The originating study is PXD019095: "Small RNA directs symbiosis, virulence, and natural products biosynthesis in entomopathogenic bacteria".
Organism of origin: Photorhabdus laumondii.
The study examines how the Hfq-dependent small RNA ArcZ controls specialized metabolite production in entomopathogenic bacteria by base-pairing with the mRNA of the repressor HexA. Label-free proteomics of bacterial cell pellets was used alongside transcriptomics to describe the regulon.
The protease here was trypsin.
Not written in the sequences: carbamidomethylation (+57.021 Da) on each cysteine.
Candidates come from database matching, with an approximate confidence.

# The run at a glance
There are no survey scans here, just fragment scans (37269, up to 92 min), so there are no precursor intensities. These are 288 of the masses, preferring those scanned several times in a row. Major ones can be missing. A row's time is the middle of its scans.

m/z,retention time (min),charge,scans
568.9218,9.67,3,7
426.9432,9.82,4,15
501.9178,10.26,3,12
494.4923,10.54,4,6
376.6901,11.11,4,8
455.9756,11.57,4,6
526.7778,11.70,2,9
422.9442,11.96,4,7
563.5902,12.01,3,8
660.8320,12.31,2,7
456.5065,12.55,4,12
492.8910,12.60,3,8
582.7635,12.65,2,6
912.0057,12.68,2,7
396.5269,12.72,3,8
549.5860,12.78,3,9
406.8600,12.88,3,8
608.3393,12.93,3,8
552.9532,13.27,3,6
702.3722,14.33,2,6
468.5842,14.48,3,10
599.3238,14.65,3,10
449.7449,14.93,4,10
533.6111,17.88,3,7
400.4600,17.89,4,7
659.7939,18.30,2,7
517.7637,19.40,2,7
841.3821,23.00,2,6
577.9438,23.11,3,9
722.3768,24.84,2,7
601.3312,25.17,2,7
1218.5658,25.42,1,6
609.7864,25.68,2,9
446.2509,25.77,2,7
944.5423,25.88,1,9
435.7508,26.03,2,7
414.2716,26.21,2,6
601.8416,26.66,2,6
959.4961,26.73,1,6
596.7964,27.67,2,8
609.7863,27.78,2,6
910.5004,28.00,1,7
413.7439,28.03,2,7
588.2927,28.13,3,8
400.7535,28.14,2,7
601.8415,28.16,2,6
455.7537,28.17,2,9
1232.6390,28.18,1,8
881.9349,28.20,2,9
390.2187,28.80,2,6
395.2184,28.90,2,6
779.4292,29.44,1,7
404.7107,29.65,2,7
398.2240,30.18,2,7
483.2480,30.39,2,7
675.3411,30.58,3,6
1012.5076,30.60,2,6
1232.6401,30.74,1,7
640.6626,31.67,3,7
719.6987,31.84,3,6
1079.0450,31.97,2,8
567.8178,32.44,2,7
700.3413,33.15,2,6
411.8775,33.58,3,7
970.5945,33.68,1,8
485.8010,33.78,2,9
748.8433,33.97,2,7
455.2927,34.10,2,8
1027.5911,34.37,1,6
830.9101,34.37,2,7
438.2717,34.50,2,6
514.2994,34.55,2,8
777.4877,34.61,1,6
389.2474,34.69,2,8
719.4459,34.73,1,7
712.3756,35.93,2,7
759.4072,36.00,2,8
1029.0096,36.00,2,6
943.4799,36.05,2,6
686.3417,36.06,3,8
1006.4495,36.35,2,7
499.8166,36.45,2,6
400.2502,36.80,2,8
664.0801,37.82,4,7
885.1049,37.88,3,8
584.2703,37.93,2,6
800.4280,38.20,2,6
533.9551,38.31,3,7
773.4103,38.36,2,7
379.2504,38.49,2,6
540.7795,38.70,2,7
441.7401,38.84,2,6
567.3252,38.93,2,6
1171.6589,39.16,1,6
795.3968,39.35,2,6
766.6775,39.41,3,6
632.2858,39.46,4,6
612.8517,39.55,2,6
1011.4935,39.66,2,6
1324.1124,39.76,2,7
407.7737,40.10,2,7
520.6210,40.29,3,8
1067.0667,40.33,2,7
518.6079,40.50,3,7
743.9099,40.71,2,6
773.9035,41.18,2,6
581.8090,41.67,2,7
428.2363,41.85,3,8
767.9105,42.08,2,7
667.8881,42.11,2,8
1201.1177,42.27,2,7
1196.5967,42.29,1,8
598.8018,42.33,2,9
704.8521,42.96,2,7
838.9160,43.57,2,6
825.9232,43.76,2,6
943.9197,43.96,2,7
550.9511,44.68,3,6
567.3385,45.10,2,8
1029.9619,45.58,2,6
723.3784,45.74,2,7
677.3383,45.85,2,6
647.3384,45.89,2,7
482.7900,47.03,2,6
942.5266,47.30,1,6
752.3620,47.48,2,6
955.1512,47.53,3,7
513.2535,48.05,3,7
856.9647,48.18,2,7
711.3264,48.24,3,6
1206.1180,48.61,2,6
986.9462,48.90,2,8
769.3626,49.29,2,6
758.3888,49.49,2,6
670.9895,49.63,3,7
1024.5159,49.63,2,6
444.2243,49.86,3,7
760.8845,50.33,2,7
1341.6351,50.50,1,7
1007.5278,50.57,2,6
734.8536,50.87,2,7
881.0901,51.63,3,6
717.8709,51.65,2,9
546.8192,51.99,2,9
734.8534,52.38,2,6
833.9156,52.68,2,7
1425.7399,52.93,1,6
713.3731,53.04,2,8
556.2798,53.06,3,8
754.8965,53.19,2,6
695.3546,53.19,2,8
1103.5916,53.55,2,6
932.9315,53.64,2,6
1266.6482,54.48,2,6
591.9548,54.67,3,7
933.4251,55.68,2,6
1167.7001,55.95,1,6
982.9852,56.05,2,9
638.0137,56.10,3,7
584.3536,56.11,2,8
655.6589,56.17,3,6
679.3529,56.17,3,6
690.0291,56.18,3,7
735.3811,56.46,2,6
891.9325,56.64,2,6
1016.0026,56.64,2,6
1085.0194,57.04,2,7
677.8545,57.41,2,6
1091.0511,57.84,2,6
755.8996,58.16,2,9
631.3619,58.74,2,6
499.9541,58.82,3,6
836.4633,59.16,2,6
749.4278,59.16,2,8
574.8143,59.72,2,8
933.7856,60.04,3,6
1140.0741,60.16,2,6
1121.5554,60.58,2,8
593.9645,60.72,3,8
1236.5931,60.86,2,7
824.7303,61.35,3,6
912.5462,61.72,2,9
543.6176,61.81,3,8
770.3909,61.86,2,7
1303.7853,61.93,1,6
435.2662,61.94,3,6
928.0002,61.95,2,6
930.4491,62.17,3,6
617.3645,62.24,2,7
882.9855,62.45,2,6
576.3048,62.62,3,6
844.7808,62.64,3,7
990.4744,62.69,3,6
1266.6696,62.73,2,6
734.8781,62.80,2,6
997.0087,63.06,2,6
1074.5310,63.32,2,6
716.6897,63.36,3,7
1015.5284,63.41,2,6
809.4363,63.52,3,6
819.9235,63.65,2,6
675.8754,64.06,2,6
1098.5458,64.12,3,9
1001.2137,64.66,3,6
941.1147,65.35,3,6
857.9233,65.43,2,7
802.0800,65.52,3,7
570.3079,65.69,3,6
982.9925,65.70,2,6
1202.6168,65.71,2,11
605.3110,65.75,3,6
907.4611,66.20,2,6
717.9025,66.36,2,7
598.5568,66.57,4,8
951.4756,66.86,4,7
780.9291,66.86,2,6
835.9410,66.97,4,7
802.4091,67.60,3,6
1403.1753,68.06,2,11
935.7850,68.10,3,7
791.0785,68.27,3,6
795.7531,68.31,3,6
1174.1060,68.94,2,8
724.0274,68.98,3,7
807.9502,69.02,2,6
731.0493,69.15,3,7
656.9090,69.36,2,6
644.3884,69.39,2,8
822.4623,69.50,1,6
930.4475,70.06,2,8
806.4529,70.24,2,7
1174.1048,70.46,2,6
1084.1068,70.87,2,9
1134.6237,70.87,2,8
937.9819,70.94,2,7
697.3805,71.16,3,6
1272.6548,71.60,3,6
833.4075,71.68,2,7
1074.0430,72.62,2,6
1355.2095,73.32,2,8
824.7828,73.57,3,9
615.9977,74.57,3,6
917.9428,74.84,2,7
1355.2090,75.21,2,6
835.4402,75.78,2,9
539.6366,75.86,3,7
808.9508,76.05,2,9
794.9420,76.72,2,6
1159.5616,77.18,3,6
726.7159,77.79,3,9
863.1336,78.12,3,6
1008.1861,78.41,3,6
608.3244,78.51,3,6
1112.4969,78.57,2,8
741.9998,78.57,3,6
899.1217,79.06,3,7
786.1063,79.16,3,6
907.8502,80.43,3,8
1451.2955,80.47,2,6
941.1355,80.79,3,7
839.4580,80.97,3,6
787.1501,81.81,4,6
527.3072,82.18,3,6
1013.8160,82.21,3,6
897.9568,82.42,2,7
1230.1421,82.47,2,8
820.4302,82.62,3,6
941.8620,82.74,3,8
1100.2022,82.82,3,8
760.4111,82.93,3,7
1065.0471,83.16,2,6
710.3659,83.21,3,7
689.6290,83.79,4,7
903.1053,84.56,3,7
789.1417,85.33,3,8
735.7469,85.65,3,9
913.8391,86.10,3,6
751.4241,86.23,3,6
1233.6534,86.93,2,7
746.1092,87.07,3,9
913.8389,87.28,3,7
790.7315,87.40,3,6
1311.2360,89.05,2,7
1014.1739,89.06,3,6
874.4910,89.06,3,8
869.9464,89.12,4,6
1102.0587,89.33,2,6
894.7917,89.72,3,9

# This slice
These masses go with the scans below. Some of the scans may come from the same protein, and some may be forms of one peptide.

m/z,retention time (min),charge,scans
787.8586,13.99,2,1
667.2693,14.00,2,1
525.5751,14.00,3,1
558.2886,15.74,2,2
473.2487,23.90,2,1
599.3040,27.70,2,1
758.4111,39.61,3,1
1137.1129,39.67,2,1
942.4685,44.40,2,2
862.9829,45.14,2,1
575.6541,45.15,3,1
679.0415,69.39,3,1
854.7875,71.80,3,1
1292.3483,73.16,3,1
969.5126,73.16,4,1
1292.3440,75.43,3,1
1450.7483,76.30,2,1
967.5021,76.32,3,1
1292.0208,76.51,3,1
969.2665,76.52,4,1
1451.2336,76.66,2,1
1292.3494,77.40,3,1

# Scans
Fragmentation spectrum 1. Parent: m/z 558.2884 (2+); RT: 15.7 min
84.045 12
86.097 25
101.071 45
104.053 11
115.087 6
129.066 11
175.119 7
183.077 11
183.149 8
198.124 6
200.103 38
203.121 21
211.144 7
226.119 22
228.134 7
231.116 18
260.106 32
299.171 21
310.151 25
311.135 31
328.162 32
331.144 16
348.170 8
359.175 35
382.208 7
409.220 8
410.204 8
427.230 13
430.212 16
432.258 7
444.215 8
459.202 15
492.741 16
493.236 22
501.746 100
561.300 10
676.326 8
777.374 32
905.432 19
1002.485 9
Leading candidate: IPQTDEGVTR (0.99)
Source protein: DUF3383 family protein (GPY51_13675, A0A6L9JKJ2)
Peak assignments: 175.119 is y1, 432.258 is y4, 561.300 is y5, 676.326 is y6, 777.374 is y7, 905.432 is y8, 1002.485 is y9, 501.746 is y9++, 211.144 is b2, 444.215 is y8-H2O++, 492.741 is y9-H2O++, 493.236 is y9-NH3++, 183.149 is a2, 84.045 is imm E-H2O, 86.097 is imm L/I, 101.071 is imm Q

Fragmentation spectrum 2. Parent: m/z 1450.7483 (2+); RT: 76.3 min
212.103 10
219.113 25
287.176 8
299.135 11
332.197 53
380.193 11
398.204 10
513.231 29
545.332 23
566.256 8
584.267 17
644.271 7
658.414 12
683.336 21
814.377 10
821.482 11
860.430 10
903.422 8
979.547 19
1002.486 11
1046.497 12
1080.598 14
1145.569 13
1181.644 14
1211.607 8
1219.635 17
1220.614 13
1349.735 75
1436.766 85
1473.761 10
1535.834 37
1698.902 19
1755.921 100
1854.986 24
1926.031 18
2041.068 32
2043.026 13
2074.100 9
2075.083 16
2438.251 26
Leading candidate: FAIMPNSVDAVGYVSPATTGTYIGDLLK (0.99)
Source protein: DUF3383 family protein (GPY51_13675, A0A6L9JKJ2)
Peak assignments: 545.332 is y5, 658.414 is y6, 821.482 is y7, 979.547 is y9, 1080.598 is y10, 1181.644 is y11, 1349.735 is y13, 1436.766 is y14, 1535.834 is y15, 1698.902 is y16, 1755.921 is y17, 1854.986 is y18, 1926.031 is y19, 2041.068 is y20, 2438.251 is y24, 1219.635 is y24++, 219.113 is b2, 332.197 is b3, 860.430 is b8, 1046.497 is b10, 1145.569 is b11, 212.103 is internal-PN, 299.135 is internal-PNS, 398.204 is internal-PNSV, 513.231 is internal-PNSVD, 584.267 is internal-PNSVDA

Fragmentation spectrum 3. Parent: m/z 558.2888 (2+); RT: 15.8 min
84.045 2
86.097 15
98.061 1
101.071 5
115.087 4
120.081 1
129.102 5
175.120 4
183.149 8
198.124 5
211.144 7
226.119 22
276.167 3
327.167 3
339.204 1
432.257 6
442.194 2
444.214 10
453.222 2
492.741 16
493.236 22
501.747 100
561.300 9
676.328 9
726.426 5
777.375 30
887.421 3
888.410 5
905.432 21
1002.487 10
The same precursor as scan 1 and at about the same time. The peaks in common include that scan's y1, y4, y5, y6, y7, y8, y9 and y9++.
Leading candidate: IPQTDEGVTR (0.99)
Source protein: DUF3383 family protein (GPY51_13675, A0A6L9JKJ2)
Peak assignments: 175.120 is y1, 276.167 is y2, 432.257 is y4, 561.300 is y5, 676.328 is y6, 777.375 is y7, 905.432 is y8, 453.222 is y8++, 1002.487 is y9, 501.747 is y9++, 211.144 is b2, 339.204 is b3, 887.421 is y8-H2O, 888.410 is y8-NH3, 444.214 is y8-H2O++, 492.741 is y9-H2O++, 493.236 is y9-NH3++, 183.149 is a2, 198.124 is internal-PQ-CO, 226.119 is internal-PQ, 327.167 is internal-PQT, 442.194 is internal-PQTD, 84.045 is imm E-H2O, 86.097 is imm L/I, 101.071 is imm Q

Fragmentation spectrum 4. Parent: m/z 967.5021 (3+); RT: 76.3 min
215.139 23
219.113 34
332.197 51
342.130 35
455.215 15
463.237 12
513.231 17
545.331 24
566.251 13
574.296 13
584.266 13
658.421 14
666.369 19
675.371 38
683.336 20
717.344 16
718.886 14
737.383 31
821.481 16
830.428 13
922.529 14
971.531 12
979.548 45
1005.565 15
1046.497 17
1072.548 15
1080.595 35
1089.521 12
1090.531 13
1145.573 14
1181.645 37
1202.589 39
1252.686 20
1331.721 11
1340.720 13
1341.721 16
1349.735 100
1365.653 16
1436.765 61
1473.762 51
Same neutral mass as scan 2, at another charge and at about the same time. Recurring here: scan 2's y5, y6, y7, y9, y10, y11, y13 and y14.
Leading candidate: FAIMPNSVDAVGYVSPATTGTYIGDLLK (0.99)
Source protein: DUF3383 family protein (GPY51_13675, A0A6L9JKJ2)
Peak assignments: 545.331 is y5, 658.421 is y6, 821.481 is y7, 922.529 is y8, 979.548 is y9, 1080.595 is y10, 1181.645 is y11, 1252.686 is y12, 1349.735 is y13, 675.371 is y13++, 1436.765 is y14, 718.886 is y14++, 219.113 is b2, 332.197 is b3, 463.237 is b4, 1046.497 is b10, 1145.573 is b11, 1202.589 is b12, 1365.653 is b13, 1331.721 is y13-H2O, 666.369 is y13-H2O++, 513.231 is internal-PNSVD
Probably mixed in: ELPEDIYVIIEIPANADPIKYEIDK (3+, m/z 967.51): 584.266 is b5, 1005.565 is y8, 1072.548 is b9, 1473.762 is y13

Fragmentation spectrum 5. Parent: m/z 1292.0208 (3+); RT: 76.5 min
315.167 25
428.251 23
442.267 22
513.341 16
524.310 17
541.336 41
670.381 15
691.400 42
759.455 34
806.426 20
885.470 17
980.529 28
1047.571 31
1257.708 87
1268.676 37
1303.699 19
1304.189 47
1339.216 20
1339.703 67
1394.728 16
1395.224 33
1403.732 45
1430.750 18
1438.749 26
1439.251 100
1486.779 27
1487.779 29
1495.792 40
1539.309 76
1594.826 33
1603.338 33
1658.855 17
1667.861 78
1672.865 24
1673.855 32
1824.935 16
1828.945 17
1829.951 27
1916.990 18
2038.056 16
Leading candidate: LITNVEQSLAQAATNGLIAHGVWGGDPIGALDTGATLTK (0.90)
Source protein: DUF3383 family protein (GPY51_13675, A0A6L9JKJ2)
Peak assignments: 691.400 is y7, 806.426 is y8, 1047.571 is y11, 1257.708 is y13, 1486.779 is y16, 1672.865 is y17, 1828.945 is y19, 1303.699 is y27++, 1339.216 is y28++, 1438.749 is y30++, 442.267 is b4, 541.336 is b5, 670.381 is b6, 885.470 is b8, 1268.676 is b12, 1394.728 is y29-NH3++, 1658.855 is y34-NH3++, 524.310 is b5-NH3, 980.529 is b9-H2O, 1594.826 is b16-NH3, 513.341 is a5, 315.167 is internal-TNV, 428.251 is internal-ITNV, 1304.189 is y27++ iso1, 1395.224 is y29-NH3++ iso1, 1487.779 is y16 iso1, 1673.855 is y17 iso1, 1829.951 is y19 iso1

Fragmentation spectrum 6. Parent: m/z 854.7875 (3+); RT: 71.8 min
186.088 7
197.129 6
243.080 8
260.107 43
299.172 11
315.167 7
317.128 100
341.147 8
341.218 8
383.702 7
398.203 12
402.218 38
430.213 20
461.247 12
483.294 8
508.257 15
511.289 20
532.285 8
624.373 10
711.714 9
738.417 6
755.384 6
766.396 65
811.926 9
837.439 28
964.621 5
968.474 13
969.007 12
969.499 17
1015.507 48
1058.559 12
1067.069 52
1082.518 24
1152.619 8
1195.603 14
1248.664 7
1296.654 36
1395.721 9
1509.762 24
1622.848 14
Leading candidate: MQGLPVSNIINVTLNMAPHAAQSR (0.90)
Source protein: DUF3383 family protein (GPY51_13675, A0A6L9JKJ2)
Peak assignments: 461.247 is y4, 532.285 is y5, 766.396 is y7, 383.702 is y7++, 837.439 is y8, 968.474 is y9, 1082.518 is y10, 1195.603 is y11, 1296.654 is y12, 1395.721 is y13, 1509.762 is y14, 755.384 is y14++, 1622.848 is y15, 811.926 is y15++, 969.007 is y18++, 1067.069 is y20++, 260.107 is b2, 317.128 is b3, 430.213 is b4, 1058.559 is y20-NH3++, 243.080 is b2-NH3, 402.218 is a4, 186.088 is internal-QG, 197.129 is internal-PV, 299.172 is internal-QGL, 315.167 is internal-SNI, 341.218 is internal-NII, 398.203 is internal-PVSN, 511.289 is internal-PVSNI, 624.373 is internal-PVSNII, 969.499 is y18++ iso1

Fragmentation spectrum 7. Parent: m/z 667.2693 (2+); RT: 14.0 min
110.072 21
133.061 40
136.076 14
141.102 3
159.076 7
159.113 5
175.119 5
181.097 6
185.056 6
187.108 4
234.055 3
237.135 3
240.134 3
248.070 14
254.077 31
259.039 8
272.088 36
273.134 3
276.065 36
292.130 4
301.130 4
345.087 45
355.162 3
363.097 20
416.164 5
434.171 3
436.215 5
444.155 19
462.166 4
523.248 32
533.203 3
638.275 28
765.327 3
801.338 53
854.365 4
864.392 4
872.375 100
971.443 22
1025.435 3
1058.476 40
Leading candidate: DCSVAYDSSSSR (0.99)
Source protein: DUF3383 family protein (GPY51_13675, A0A6L9JKJ2)
Peak assignments: 175.119 is y1, 436.215 is y4, 523.248 is y5, 638.275 is y6, 801.338 is y7, 872.375 is y8, 971.443 is y9, 1058.476 is y10, 276.065 is b2, 363.097 is b3, 462.166 is b4, 533.203 is b5, 854.365 is y8-H2O, 345.087 is b3-H2O, 444.155 is b4-H2O, 248.070 is a2, 434.171 is a4, 159.113 is internal-SV-CO, 187.108 is internal-SV, 136.076 is imm Y

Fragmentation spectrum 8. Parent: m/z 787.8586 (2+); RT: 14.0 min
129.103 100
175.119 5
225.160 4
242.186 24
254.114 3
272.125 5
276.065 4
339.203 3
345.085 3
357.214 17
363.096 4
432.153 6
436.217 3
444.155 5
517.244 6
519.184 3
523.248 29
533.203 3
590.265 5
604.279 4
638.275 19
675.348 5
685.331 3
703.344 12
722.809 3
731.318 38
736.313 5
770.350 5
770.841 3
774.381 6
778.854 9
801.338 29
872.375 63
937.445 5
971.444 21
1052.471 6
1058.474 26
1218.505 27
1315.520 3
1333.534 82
Relative to scan 7, this peptide measures about 241.18 Da heavier. Recurring here: scan 7's y1, y4, y5, y6, y7, y8, y9 and y10. Shifted by that mass: scan 7's b2 to 517.244 (b4 here), b3 to 604.279 (b5 here), b4 to 703.344 (b6 here), b5 to 774.381 (b7 here).
Leading candidate: LKDCSVAYDSSSSR (0.99)
Source protein: DUF3383 family protein (GPY51_13675, A0A6L9JKJ2)
Peak assignments: 175.119 is y1, 436.217 is y4, 523.248 is y5, 638.275 is y6, 801.338 is y7, 872.375 is y8, 971.444 is y9, 1058.474 is y10, 1218.505 is y11, 1333.534 is y12, 731.318 is y13++, 242.186 is b2, 357.214 is b3, 517.244 is b4, 604.279 is b5, 703.344 is b6, 774.381 is b7, 937.445 is b8, 1052.471 is b9, 1315.520 is y12-H2O, 722.809 is y13-NH3++, 225.160 is b2-NH3, 339.203 is b3-H2O, 685.331 is b6-H2O, 675.348 is a6, 778.854 is precursor-H2O++, 276.065 is internal-DC, 345.085 is internal-DCS-H2O, 363.096 is internal-DCS

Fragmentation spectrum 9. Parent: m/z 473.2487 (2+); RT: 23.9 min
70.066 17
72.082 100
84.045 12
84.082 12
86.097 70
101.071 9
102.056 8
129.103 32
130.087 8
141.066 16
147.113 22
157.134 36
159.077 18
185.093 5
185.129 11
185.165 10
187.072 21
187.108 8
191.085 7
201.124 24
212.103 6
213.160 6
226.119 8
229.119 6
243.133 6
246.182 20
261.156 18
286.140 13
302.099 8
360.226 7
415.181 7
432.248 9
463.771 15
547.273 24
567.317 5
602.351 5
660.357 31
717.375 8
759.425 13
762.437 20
Leading candidate: ADVLDADVK (0.99)
Source protein: DUF3383 family protein (GPY51_13675, A0A6L9JKJ2)
Peak assignments: 147.113 is y1, 246.182 is y2, 432.248 is y4, 547.273 is y5, 660.357 is y6, 759.425 is y7, 187.072 is b2, 286.140 is b3, 129.103 is y1-H2O, 130.087 is y1-NH3, 159.077 is a2, 185.165 is internal-VL-CO, 201.124 is internal-LD-CO, 213.160 is internal-VL, 229.119 is internal-LD, 302.099 is internal-DAD, 415.181 is internal-LDAD, 72.082 is imm V, 84.082 is imm K-NH3, 86.097 is imm L/I

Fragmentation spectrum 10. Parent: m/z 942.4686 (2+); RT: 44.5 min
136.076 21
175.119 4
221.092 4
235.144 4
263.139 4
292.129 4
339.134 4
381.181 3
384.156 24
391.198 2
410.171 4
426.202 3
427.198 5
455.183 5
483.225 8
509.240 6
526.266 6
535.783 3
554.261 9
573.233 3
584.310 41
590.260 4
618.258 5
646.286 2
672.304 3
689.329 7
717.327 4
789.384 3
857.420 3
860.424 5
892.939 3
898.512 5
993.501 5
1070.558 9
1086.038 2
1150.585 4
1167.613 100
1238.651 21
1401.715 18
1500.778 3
Leading candidate: GYYVYAPPIATQAQADR (0.99)
Source protein: DUF3383 family protein (GPY51_13675, A0A6L9JKJ2)
Peak assignments: 175.119 is y1, 789.384 is y7, 860.424 is y8, 1070.558 is y10, 535.783 is y10++, 1167.613 is y11, 584.310 is y11++, 1238.651 is y12, 1401.715 is y13, 1500.778 is y14, 221.092 is b2, 384.156 is b3, 483.225 is b4, 646.286 is b5, 717.327 is b6, 1150.585 is y11-NH3, 689.329 is a6, 235.144 is internal-YV-CO, 263.139 is internal-YV, 426.202 is internal-YYV, 136.076 is imm Y

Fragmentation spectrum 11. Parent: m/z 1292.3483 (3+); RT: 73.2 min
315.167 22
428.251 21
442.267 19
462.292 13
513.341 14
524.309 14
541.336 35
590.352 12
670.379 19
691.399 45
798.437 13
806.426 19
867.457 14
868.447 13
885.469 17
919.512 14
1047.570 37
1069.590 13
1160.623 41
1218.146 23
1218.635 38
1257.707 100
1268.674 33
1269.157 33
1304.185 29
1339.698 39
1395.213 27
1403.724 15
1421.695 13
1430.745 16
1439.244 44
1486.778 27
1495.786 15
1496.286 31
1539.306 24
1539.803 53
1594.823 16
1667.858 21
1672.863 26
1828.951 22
Relative to scan 5, the neutral mass is about 0.98 Da heavier. Shared peaks include scan 5's b8, y7, y8, y11, y13, y16, y17 and y19. Moved by the same mass, divided by the ion's charge: scan 5's y27++ to 1304.185, y30++ to 1439.244.
Leading candidate: LITNVEQSLAQAATN(+0.98)GLIAHGVWGGDPIGALDTGATLTK (0.90)
Source protein: DUF3383 family protein (GPY51_13675, A0A6L9JKJ2)
Peak assignments: 462.292 is y4, 590.352 is y6, 691.399 is y7, 806.426 is y8, 919.512 is y9, 1047.570 is y11, 1257.707 is y13, 1486.778 is y16, 1672.863 is y17, 1828.951 is y19, 1304.185 is y27++, 1403.724 is y29++, 1439.244 is y30++, 1495.786 is y31++, 1539.306 is y32++, 1667.858 is y34++, 442.267 is b4, 541.336 is b5, 670.379 is b6, 798.437 is b7, 885.469 is b8, 1069.590 is b10, 1395.213 is y29-NH3++, 524.309 is b5-NH3, 867.457 is b8-H2O, 868.447 is b8-NH3, 1594.823 is b16-H2O, 513.341 is a5, 315.167 is internal-TNV, 428.251 is internal-ITNV, 1496.286 is y31++ iso1, 1539.803 is y32++ iso1

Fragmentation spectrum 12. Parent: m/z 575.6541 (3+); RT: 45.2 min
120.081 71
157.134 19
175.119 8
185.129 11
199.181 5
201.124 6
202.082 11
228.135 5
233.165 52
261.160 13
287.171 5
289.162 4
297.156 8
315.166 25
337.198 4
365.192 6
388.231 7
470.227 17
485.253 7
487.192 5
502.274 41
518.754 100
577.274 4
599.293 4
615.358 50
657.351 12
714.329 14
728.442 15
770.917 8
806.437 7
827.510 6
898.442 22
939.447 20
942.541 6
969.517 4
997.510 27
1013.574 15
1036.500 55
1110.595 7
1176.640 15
Leading candidate: LAGAVHYADVIINVNR (0.99)
Source protein: DUF3383 family protein (GPY51_13675, A0A6L9JKJ2)
Peak assignments: 175.119 is y1, 289.162 is y2, 388.231 is y3, 502.274 is y4, 615.358 is y5, 728.442 is y6, 827.510 is y7, 942.541 is y8, 1013.574 is y9, 1176.640 is y10, 657.351 is y11++, 770.917 is y14++, 806.437 is y15++, 185.129 is b2, 898.442 is b9, 997.510 is b10, 1110.595 is b11, 157.134 is a2, 969.517 is a10, 228.135 is internal-GAV, 365.192 is internal-GAVH, 487.192 is internal-HYAD
Probably mixed in: FLNSLLPPQHECLR (3+, m/z 575.30): 261.160 is b2, 577.274 is y4, 714.329 is y5, 939.447 is y7, 1036.500 is y8

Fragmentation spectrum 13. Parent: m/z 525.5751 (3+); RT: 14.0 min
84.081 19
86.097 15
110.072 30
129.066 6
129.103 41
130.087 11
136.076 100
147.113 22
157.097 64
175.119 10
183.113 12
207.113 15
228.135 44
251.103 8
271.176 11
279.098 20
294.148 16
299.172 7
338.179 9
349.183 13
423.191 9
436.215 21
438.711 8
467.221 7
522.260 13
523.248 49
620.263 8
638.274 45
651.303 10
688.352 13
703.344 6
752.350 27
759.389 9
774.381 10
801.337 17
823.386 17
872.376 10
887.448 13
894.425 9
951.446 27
Same neutral mass as scan 8, in a different charge state and at about the same time. Recurring here: that scan's b6, b7, y1, y4, y5, y6, y7 and y8.
Leading candidate: LKDCSVAYDSSSSR (0.99)
Source protein: DUF3383 family protein (GPY51_13675, A0A6L9JKJ2)
Peak assignments: 175.119 is y1, 349.183 is y3, 436.215 is y4, 523.248 is y5, 638.274 is y6, 801.337 is y7, 872.376 is y8, 703.344 is b6, 774.381 is b7, 620.263 is y6-H2O, 84.081 is imm K-NH3, 86.097 is imm L/I, 136.076 is imm Y
Probably mixed in: VGAATEVEM(+15.99)K (2+, m/z 525.76): 147.113 is y1, 157.097 is b2, 228.135 is b3, 294.148 is y2, 299.172 is b4, 423.191 is y3, 522.260 is y4, 651.303 is y5, 752.350 is y6, 823.386 is y7, 894.425 is y8, 951.446 is y9

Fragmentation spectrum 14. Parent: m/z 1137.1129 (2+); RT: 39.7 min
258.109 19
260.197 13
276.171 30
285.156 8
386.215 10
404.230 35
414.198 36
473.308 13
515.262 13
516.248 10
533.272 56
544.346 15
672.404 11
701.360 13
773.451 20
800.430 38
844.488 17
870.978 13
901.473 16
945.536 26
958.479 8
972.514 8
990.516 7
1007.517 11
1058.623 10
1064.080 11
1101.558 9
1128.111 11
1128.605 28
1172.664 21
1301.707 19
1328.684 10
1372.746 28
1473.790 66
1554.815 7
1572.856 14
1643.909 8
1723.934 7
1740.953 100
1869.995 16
Leading candidate: FKQEPAVTAENLTATQANVLK (0.99)
Source protein: DUF3383 family protein (GPY51_13675, A0A6L9JKJ2)
Peak assignments: 260.197 is y2, 473.308 is y4, 544.346 is y5, 672.404 is y6, 773.451 is y7, 844.488 is y8, 945.536 is y9, 1058.623 is y10, 1172.664 is y11, 1301.707 is y12, 1372.746 is y13, 1473.790 is y14, 1572.856 is y15, 1643.909 is y16, 1740.953 is y17, 870.978 is y17++, 1869.995 is y18, 276.171 is b2, 404.230 is b3, 533.272 is b4, 701.360 is b6, 800.430 is b7, 901.473 is b8, 972.514 is b9, 1101.558 is b10, 1328.684 is b12, 1007.517 is b19++, 1723.934 is y17-NH3, 990.516 is y19-H2O++, 386.215 is b3-H2O, 515.262 is b4-H2O, 516.248 is b4-NH3, 1128.111 is precursor-H2O++, 1128.605 is precursor-NH3++, 258.109 is internal-QE, 285.156 is internal-ANV

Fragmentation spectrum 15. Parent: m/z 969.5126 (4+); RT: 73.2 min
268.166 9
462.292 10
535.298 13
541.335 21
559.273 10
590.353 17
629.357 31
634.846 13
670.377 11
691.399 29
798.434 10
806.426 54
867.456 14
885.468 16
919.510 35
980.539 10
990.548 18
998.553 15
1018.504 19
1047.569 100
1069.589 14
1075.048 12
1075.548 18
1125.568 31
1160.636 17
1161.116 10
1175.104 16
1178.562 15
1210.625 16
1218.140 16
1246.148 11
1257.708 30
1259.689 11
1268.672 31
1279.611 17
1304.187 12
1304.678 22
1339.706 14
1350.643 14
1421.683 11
Same neutral mass as scan 11, in a different charge state and at about the same time. Shared peaks include that scan's y4, y6, y7, y8, y9, y11, y13 and y27++.
Leading candidate: LITNVEQSLAQAATN(+0.98)GLIAHGVWGGDPIGALDTGATLTK (0.90)
Source protein: DUF3383 family protein (GPY51_13675, A0A6L9JKJ2)
Peak assignments: 462.292 is y4, 590.353 is y6, 691.399 is y7, 806.426 is y8, 919.510 is y9, 990.548 is y10, 1047.569 is y11, 1257.708 is y13, 629.357 is y13++, 1218.140 is y25++, 1304.187 is y27++, 541.335 is b5, 670.377 is b6, 798.434 is b7, 885.468 is b8, 998.553 is b9, 1069.589 is b10, 867.456 is b8-H2O, 980.539 is b9-H2O, 268.166 is internal-PIG, 1304.678 is y27++ iso1

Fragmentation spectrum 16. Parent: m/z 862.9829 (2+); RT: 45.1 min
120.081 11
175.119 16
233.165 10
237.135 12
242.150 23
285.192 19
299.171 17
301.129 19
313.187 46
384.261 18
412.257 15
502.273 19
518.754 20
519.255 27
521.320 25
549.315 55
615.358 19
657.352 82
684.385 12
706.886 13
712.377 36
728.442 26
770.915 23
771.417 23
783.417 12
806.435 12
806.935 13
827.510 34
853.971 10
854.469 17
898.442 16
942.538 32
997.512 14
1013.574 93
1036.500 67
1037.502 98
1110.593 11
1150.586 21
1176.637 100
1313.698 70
Same neutral mass as scan 12, at another charge and at about the same time. Shared peaks include scan 12's y6, y7, y8, y9, y10, y11++, y14++ and y15++.
Leading candidate: LAGAVHYADVIINVNR (0.90)
Source protein: DUF3383 family protein (GPY51_13675, A0A6L9JKJ2)
Peak assignments: 175.119 is y1, 502.273 is y4, 615.358 is y5, 728.442 is y6, 827.510 is y7, 942.538 is y8, 1013.574 is y9, 1176.637 is y10, 1313.698 is y11, 657.352 is y11++, 706.886 is y12++, 770.915 is y14++, 806.435 is y15++, 242.150 is b3, 313.187 is b4, 412.257 is b5, 549.315 is b6, 712.377 is b7, 783.417 is b8, 898.442 is b9, 997.512 is b10, 1110.593 is b11, 285.192 is a4, 384.261 is a5, 521.320 is a6, 684.385 is a7, 853.971 is precursor-H2O++, 854.469 is precursor-NH3++, 237.135 is internal-VH, 299.171 is internal-AGAV, 301.129 is internal-HY, 771.417 is y14++ iso1, 806.935 is y15++ iso1

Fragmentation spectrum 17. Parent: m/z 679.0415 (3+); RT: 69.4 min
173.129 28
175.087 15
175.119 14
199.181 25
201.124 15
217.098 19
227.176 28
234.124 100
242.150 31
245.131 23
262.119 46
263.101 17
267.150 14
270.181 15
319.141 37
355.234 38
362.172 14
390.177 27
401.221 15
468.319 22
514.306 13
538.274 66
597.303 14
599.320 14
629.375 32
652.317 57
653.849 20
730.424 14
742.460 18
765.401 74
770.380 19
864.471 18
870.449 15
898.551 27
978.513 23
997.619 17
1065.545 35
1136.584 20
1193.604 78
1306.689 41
Leading candidate: NFGALLIIGASNVINPHER (0.99)
Source protein: DUF3383 family protein (GPY51_13675, A0A6L9JKJ2)
Peak assignments: 175.119 is y1, 538.274 is y4, 652.317 is y5, 765.401 is y6, 864.471 is y7, 978.513 is y8, 1065.545 is y9, 1136.584 is y10, 1193.604 is y11, 597.303 is y11++, 1306.689 is y12, 653.849 is y12++, 262.119 is b2, 319.141 is b3, 390.177 is b4, 599.320 is b6-NH3, 234.124 is a2, 199.181 is internal-LL-CO, 227.176 is internal-LL, 242.150 is internal-GAL, 355.234 is internal-GALL
Probably mixed in: DFVVGVLGAGVLGR (2+, m/z 679.89): 263.101 is b2, 362.172 is b3, 629.375 is y7, 730.424 is b7, 742.460 is y8, 898.551 is y10, 997.619 is y11

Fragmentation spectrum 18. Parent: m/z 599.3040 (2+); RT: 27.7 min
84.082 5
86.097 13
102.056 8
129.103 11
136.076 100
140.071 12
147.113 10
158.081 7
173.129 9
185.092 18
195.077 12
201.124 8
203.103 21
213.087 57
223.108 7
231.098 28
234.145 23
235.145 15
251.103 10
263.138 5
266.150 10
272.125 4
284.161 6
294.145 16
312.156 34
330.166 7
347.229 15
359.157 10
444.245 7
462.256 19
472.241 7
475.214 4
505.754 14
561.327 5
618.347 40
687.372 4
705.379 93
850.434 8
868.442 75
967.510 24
Leading candidate: ETVYSGVDLSK (0.99)
Source protein: DUF3383 family protein (GPY51_13675, A0A6L9JKJ2)
Peak assignments: 147.113 is y1, 234.145 is y2, 347.229 is y3, 462.256 is y4, 561.327 is y5, 618.347 is y6, 705.379 is y7, 868.442 is y8, 967.510 is y9, 231.098 is b2, 330.166 is b3, 129.103 is y1-H2O, 444.245 is y4-H2O, 687.372 is y7-H2O, 850.434 is y8-H2O, 213.087 is b2-H2O, 312.156 is b3-H2O, 102.056 is a1, 203.103 is a2, 173.129 is internal-TV-CO, 201.124 is internal-TV, 223.108 is internal-YS-CO, 235.145 is internal-VY-CO, 251.103 is internal-YS, 263.138 is internal-VY, 272.125 is internal-GVD, 359.157 is internal-SGVD, 84.082 is imm K-NH3, 86.097 is imm L/I, 136.076 is imm Y

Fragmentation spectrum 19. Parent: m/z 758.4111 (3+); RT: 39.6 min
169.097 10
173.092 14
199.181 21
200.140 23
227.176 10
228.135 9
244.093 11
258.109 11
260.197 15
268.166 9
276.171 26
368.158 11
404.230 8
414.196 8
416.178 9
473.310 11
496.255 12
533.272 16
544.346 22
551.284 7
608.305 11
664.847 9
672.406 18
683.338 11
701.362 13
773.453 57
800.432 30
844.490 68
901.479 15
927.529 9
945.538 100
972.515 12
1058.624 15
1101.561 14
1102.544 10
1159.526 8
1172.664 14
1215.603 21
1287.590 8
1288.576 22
The same neutral mass as scan 14, in a different charge state and at about the same time. The peaks in common include that scan's y4, y5, y6, y7, y8, y9, y10 and y11.
Leading candidate: FKQEPAVTAENLTATQANVLK (0.99)
Source protein: DUF3383 family protein (GPY51_13675, A0A6L9JKJ2)
Peak assignments: 260.197 is y2, 473.310 is y4, 544.346 is y5, 672.406 is y6, 773.453 is y7, 844.490 is y8, 945.538 is y9, 1058.624 is y10, 1172.664 is y11, 276.171 is b2, 404.230 is b3, 533.272 is b4, 701.362 is b6, 800.432 is b7, 901.479 is b8, 972.515 is b9, 1101.561 is b10, 551.284 is b10++, 1215.603 is b11, 608.305 is b11++, 664.847 is b12++, 927.529 is y9-H2O, 169.097 is internal-PA, 173.092 is internal-TA, 200.140 is internal-NL-CO, 228.135 is internal-NL, 244.093 is internal-EN, 258.109 is internal-QE, 268.166 is internal-PAV, 416.178 is internal-TAEN

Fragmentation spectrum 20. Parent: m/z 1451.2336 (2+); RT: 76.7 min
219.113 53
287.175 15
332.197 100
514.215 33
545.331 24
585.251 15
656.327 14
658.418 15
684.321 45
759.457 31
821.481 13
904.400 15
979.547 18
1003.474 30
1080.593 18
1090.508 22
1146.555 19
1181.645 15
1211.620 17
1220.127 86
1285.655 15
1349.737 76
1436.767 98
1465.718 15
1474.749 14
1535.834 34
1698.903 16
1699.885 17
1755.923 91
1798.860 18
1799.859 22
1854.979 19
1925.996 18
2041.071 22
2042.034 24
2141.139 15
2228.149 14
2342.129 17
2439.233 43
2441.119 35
Against scan 4, this peptide measures about 0.97 Da heavier. The peaks in common include scan 4's y5, y6, y7, y9, y10, y11, y13 and y14. Shifted by that mass: that scan's b11 to 1146.555.
Leading candidate: FAIMPN(+0.98)SVDAVGYVSPATTGTYIGDLLK (0.80)
Source protein: DUF3383 family protein (GPY51_13675, A0A6L9JKJ2), if the peptide is right
Peak assignments: 545.331 is y5, 658.418 is y6, 821.481 is y7, 979.547 is y9, 1080.593 is y10, 1181.645 is y11, 1349.737 is y13, 1436.767 is y14, 1535.834 is y15, 1698.903 is y16, 1755.923 is y17, 1854.979 is y18, 2041.071 is y20, 2439.233 is y24, 1220.127 is y24++, 1285.655 is y25++, 219.113 is b2, 332.197 is b3, 1146.555 is b11, 1465.718 is b14, 1211.620 is y24-NH3++, 514.215 is internal-PN(+0.98)SVD, 585.251 is internal-PN(+0.98)SVDA, 1699.885 is y16 iso1

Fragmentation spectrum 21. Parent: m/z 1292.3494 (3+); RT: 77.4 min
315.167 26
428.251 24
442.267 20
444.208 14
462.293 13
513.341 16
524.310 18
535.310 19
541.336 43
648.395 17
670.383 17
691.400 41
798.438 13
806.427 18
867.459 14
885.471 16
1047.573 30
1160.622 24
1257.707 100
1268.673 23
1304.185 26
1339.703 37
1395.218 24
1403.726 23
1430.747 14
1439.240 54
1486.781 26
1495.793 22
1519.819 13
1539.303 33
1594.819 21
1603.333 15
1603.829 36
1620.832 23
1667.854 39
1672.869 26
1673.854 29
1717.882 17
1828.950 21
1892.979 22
The same precursor as scan 11, but 4 min later. Shared peaks include scan 11's y17, y19, y27++, y29++, y30++, y31++, y32++ and y34++.
Leading candidate: LITNVEQSLAQAATN(+0.98)GLIAHGVWGGDPIGALDTGATLTK (0.85)
Source protein: DUF3383 family protein (GPY51_13675, A0A6L9JKJ2)
Peak assignments: 462.293 is y4, 691.400 is y7, 806.427 is y8, 1047.573 is y11, 1257.707 is y13, 1486.781 is y16, 1672.869 is y17, 1828.950 is y19, 1304.185 is y27++, 1403.726 is y29++, 1439.240 is y30++, 1495.793 is y31++, 1539.303 is y32++, 1603.333 is y33++, 1667.854 is y34++, 442.267 is b4, 541.336 is b5, 670.383 is b6, 798.438 is b7, 885.471 is b8, 1395.218 is y29-NH3++, 524.310 is b5-NH3, 867.459 is b8-H2O, 1594.819 is b16-H2O, 513.341 is a5, 315.167 is internal-TNV, 428.251 is internal-ITNV, 444.208 is internal-TNVE, 1603.829 is y33++ iso1, 1673.854 is y17 iso1

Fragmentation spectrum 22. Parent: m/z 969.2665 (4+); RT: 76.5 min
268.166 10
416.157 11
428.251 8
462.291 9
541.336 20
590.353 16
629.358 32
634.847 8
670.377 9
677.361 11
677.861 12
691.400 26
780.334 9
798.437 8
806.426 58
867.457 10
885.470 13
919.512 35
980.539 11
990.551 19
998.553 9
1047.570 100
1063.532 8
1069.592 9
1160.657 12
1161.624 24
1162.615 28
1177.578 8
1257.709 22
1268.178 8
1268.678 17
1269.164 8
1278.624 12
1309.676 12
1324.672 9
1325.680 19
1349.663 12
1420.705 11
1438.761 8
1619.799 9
The same neutral mass as scan 5, in a different charge state and at about the same time. Recurring here: scan 5's b6, b8, b12, y7, y8, y11, y13 and y30++.
Leading candidate: LITNVEQSLAQAATNGLIAHGVWGGDPIGALDTGATLTK (0.90)
Source protein: DUF3383 family protein (GPY51_13675, A0A6L9JKJ2)
Peak assignments: 462.291 is y4, 590.353 is y6, 691.400 is y7, 806.426 is y8, 919.512 is y9, 990.551 is y10, 1047.570 is y11, 1160.657 is y12, 1257.709 is y13, 629.358 is y13++, 1268.178 is y26++, 1438.761 is y30++, 541.336 is b5, 670.377 is b6, 798.437 is b7, 885.470 is b8, 998.553 is b9, 1069.592 is b10, 1268.678 is b12, 677.861 is y14-H2O++, 867.457 is b8-H2O, 980.539 is b9-H2O, 268.166 is internal-PIG, 416.157 is internal-WGGD, 428.251 is internal-ITNV

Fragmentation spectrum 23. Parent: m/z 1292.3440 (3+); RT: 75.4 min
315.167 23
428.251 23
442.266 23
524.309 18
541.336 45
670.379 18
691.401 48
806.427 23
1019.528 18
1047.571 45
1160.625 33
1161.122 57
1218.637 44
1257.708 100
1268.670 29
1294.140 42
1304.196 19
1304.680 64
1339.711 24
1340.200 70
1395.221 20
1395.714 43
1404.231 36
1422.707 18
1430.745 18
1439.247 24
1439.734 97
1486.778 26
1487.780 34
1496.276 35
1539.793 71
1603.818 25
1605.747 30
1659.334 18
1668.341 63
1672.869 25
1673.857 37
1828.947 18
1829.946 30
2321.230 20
Leading candidate: unknown

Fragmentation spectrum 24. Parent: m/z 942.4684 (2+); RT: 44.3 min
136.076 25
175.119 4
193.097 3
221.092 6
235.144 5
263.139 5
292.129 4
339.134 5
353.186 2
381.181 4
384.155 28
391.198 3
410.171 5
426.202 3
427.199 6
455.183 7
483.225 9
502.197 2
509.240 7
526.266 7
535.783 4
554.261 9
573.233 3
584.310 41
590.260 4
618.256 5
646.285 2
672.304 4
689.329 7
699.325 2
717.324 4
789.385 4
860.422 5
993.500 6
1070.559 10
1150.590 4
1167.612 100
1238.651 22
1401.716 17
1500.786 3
The same precursor as scan 10 and at about the same time. The peaks in common include scan 10's y8, y10, y10++, y11, y11++, y12, y13 and y14.
Leading candidate: GYYVYAPPIATQAQADR (0.99)
Source protein: DUF3383 family protein (GPY51_13675, A0A6L9JKJ2)
Peak assignments: 175.119 is y1, 789.385 is y7, 860.422 is y8, 1070.559 is y10, 535.783 is y10++, 1167.612 is y11, 584.310 is y11++, 1238.651 is y12, 1401.716 is y13, 1500.786 is y14, 221.092 is b2, 384.155 is b3, 483.225 is b4, 646.285 is b5, 717.324 is b6, 1150.590 is y11-NH3, 193.097 is a2, 689.329 is a6, 235.144 is internal-YV-CO, 263.139 is internal-YV, 426.202 is internal-YYV, 136.076 is imm Y

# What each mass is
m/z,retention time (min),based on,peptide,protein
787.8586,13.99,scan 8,LKDCSVAYDSSSSR,DUF3383 family protein (A0A6L9JKJ2)
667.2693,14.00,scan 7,DCSVAYDSSSSR,DUF3383 family protein (A0A6L9JKJ2)
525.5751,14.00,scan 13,LKDCSVAYDSSSSR,DUF3383 family protein (A0A6L9JKJ2)
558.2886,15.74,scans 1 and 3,IPQTDEGVTR,DUF3383 family protein (A0A6L9JKJ2)
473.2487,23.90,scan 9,ADVLDADVK,DUF3383 family protein (A0A6L9JKJ2)
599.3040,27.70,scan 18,ETVYSGVDLSK,DUF3383 family protein (A0A6L9JKJ2)
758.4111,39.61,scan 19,FKQEPAVTAENLTATQANVLK,DUF3383 family protein (A0A6L9JKJ2)
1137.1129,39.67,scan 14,FKQEPAVTAENLTATQANVLK,DUF3383 family protein (A0A6L9JKJ2)
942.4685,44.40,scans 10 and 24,GYYVYAPPIATQAQADR,DUF3383 family protein (A0A6L9JKJ2)
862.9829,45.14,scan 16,LAGAVHYADVIINVNR,DUF3383 family protein (A0A6L9JKJ2)
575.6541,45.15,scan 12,LAGAVHYADVIINVNR,DUF3383 family protein (A0A6L9JKJ2)
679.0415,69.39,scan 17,NFGALLIIGASNVINPHER,DUF3383 family protein (A0A6L9JKJ2)
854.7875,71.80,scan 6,MQGLPVSNIINVTLNMAPHAAQSR,DUF3383 family protein (A0A6L9JKJ2)
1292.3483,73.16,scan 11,LITNVEQSLAQAATN(+0.98)GLIAHGVWGGDPIGALDTGATLTK,DUF3383 family protein (A0A6L9JKJ2)
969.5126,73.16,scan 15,LITNVEQSLAQAATN(+0.98)GLIAHGVWGGDPIGALDTGATLTK,DUF3383 family protein (A0A6L9JKJ2)
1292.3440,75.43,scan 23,unlabelled,-
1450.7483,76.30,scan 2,FAIMPNSVDAVGYVSPATTGTYIGDLLK,DUF3383 family protein (A0A6L9JKJ2)
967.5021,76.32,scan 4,FAIMPNSVDAVGYVSPATTGTYIGDLLK,DUF3383 family protein (A0A6L9JKJ2)
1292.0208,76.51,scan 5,LITNVEQSLAQAATNGLIAHGVWGGDPIGALDTGATLTK,DUF3383 family protein (A0A6L9JKJ2)
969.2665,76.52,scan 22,LITNVEQSLAQAATNGLIAHGVWGGDPIGALDTGATLTK,DUF3383 family protein (A0A6L9JKJ2)
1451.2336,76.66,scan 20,FAIMPN(+0.98)SVDAVGYVSPATTGTYIGDLLK (uncertain),"DUF3383 family protein (A0A6L9JKJ2), if the peptide is right"
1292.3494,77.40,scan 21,LITNVEQSLAQAATN(+0.98)GLIAHGVWGGDPIGALDTGATLTK,DUF3383 family protein (A0A6L9JKJ2)

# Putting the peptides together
- Scans 1, 2, 3, 4, 5, 6, 7, 8, 9, 10, 11, 12, 13, 14, 15, 16, 17, 18, 19, 21, 22 and 24: 12 peptides of DUF3383 family protein (GPY51_13675, A0A6L9JKJ2). These scans cover residues 2-44, 126-136, 151-192, 262-270, 320-340, 396-461 and 475-490 of its 490 residues. Scan 20 may belong here too.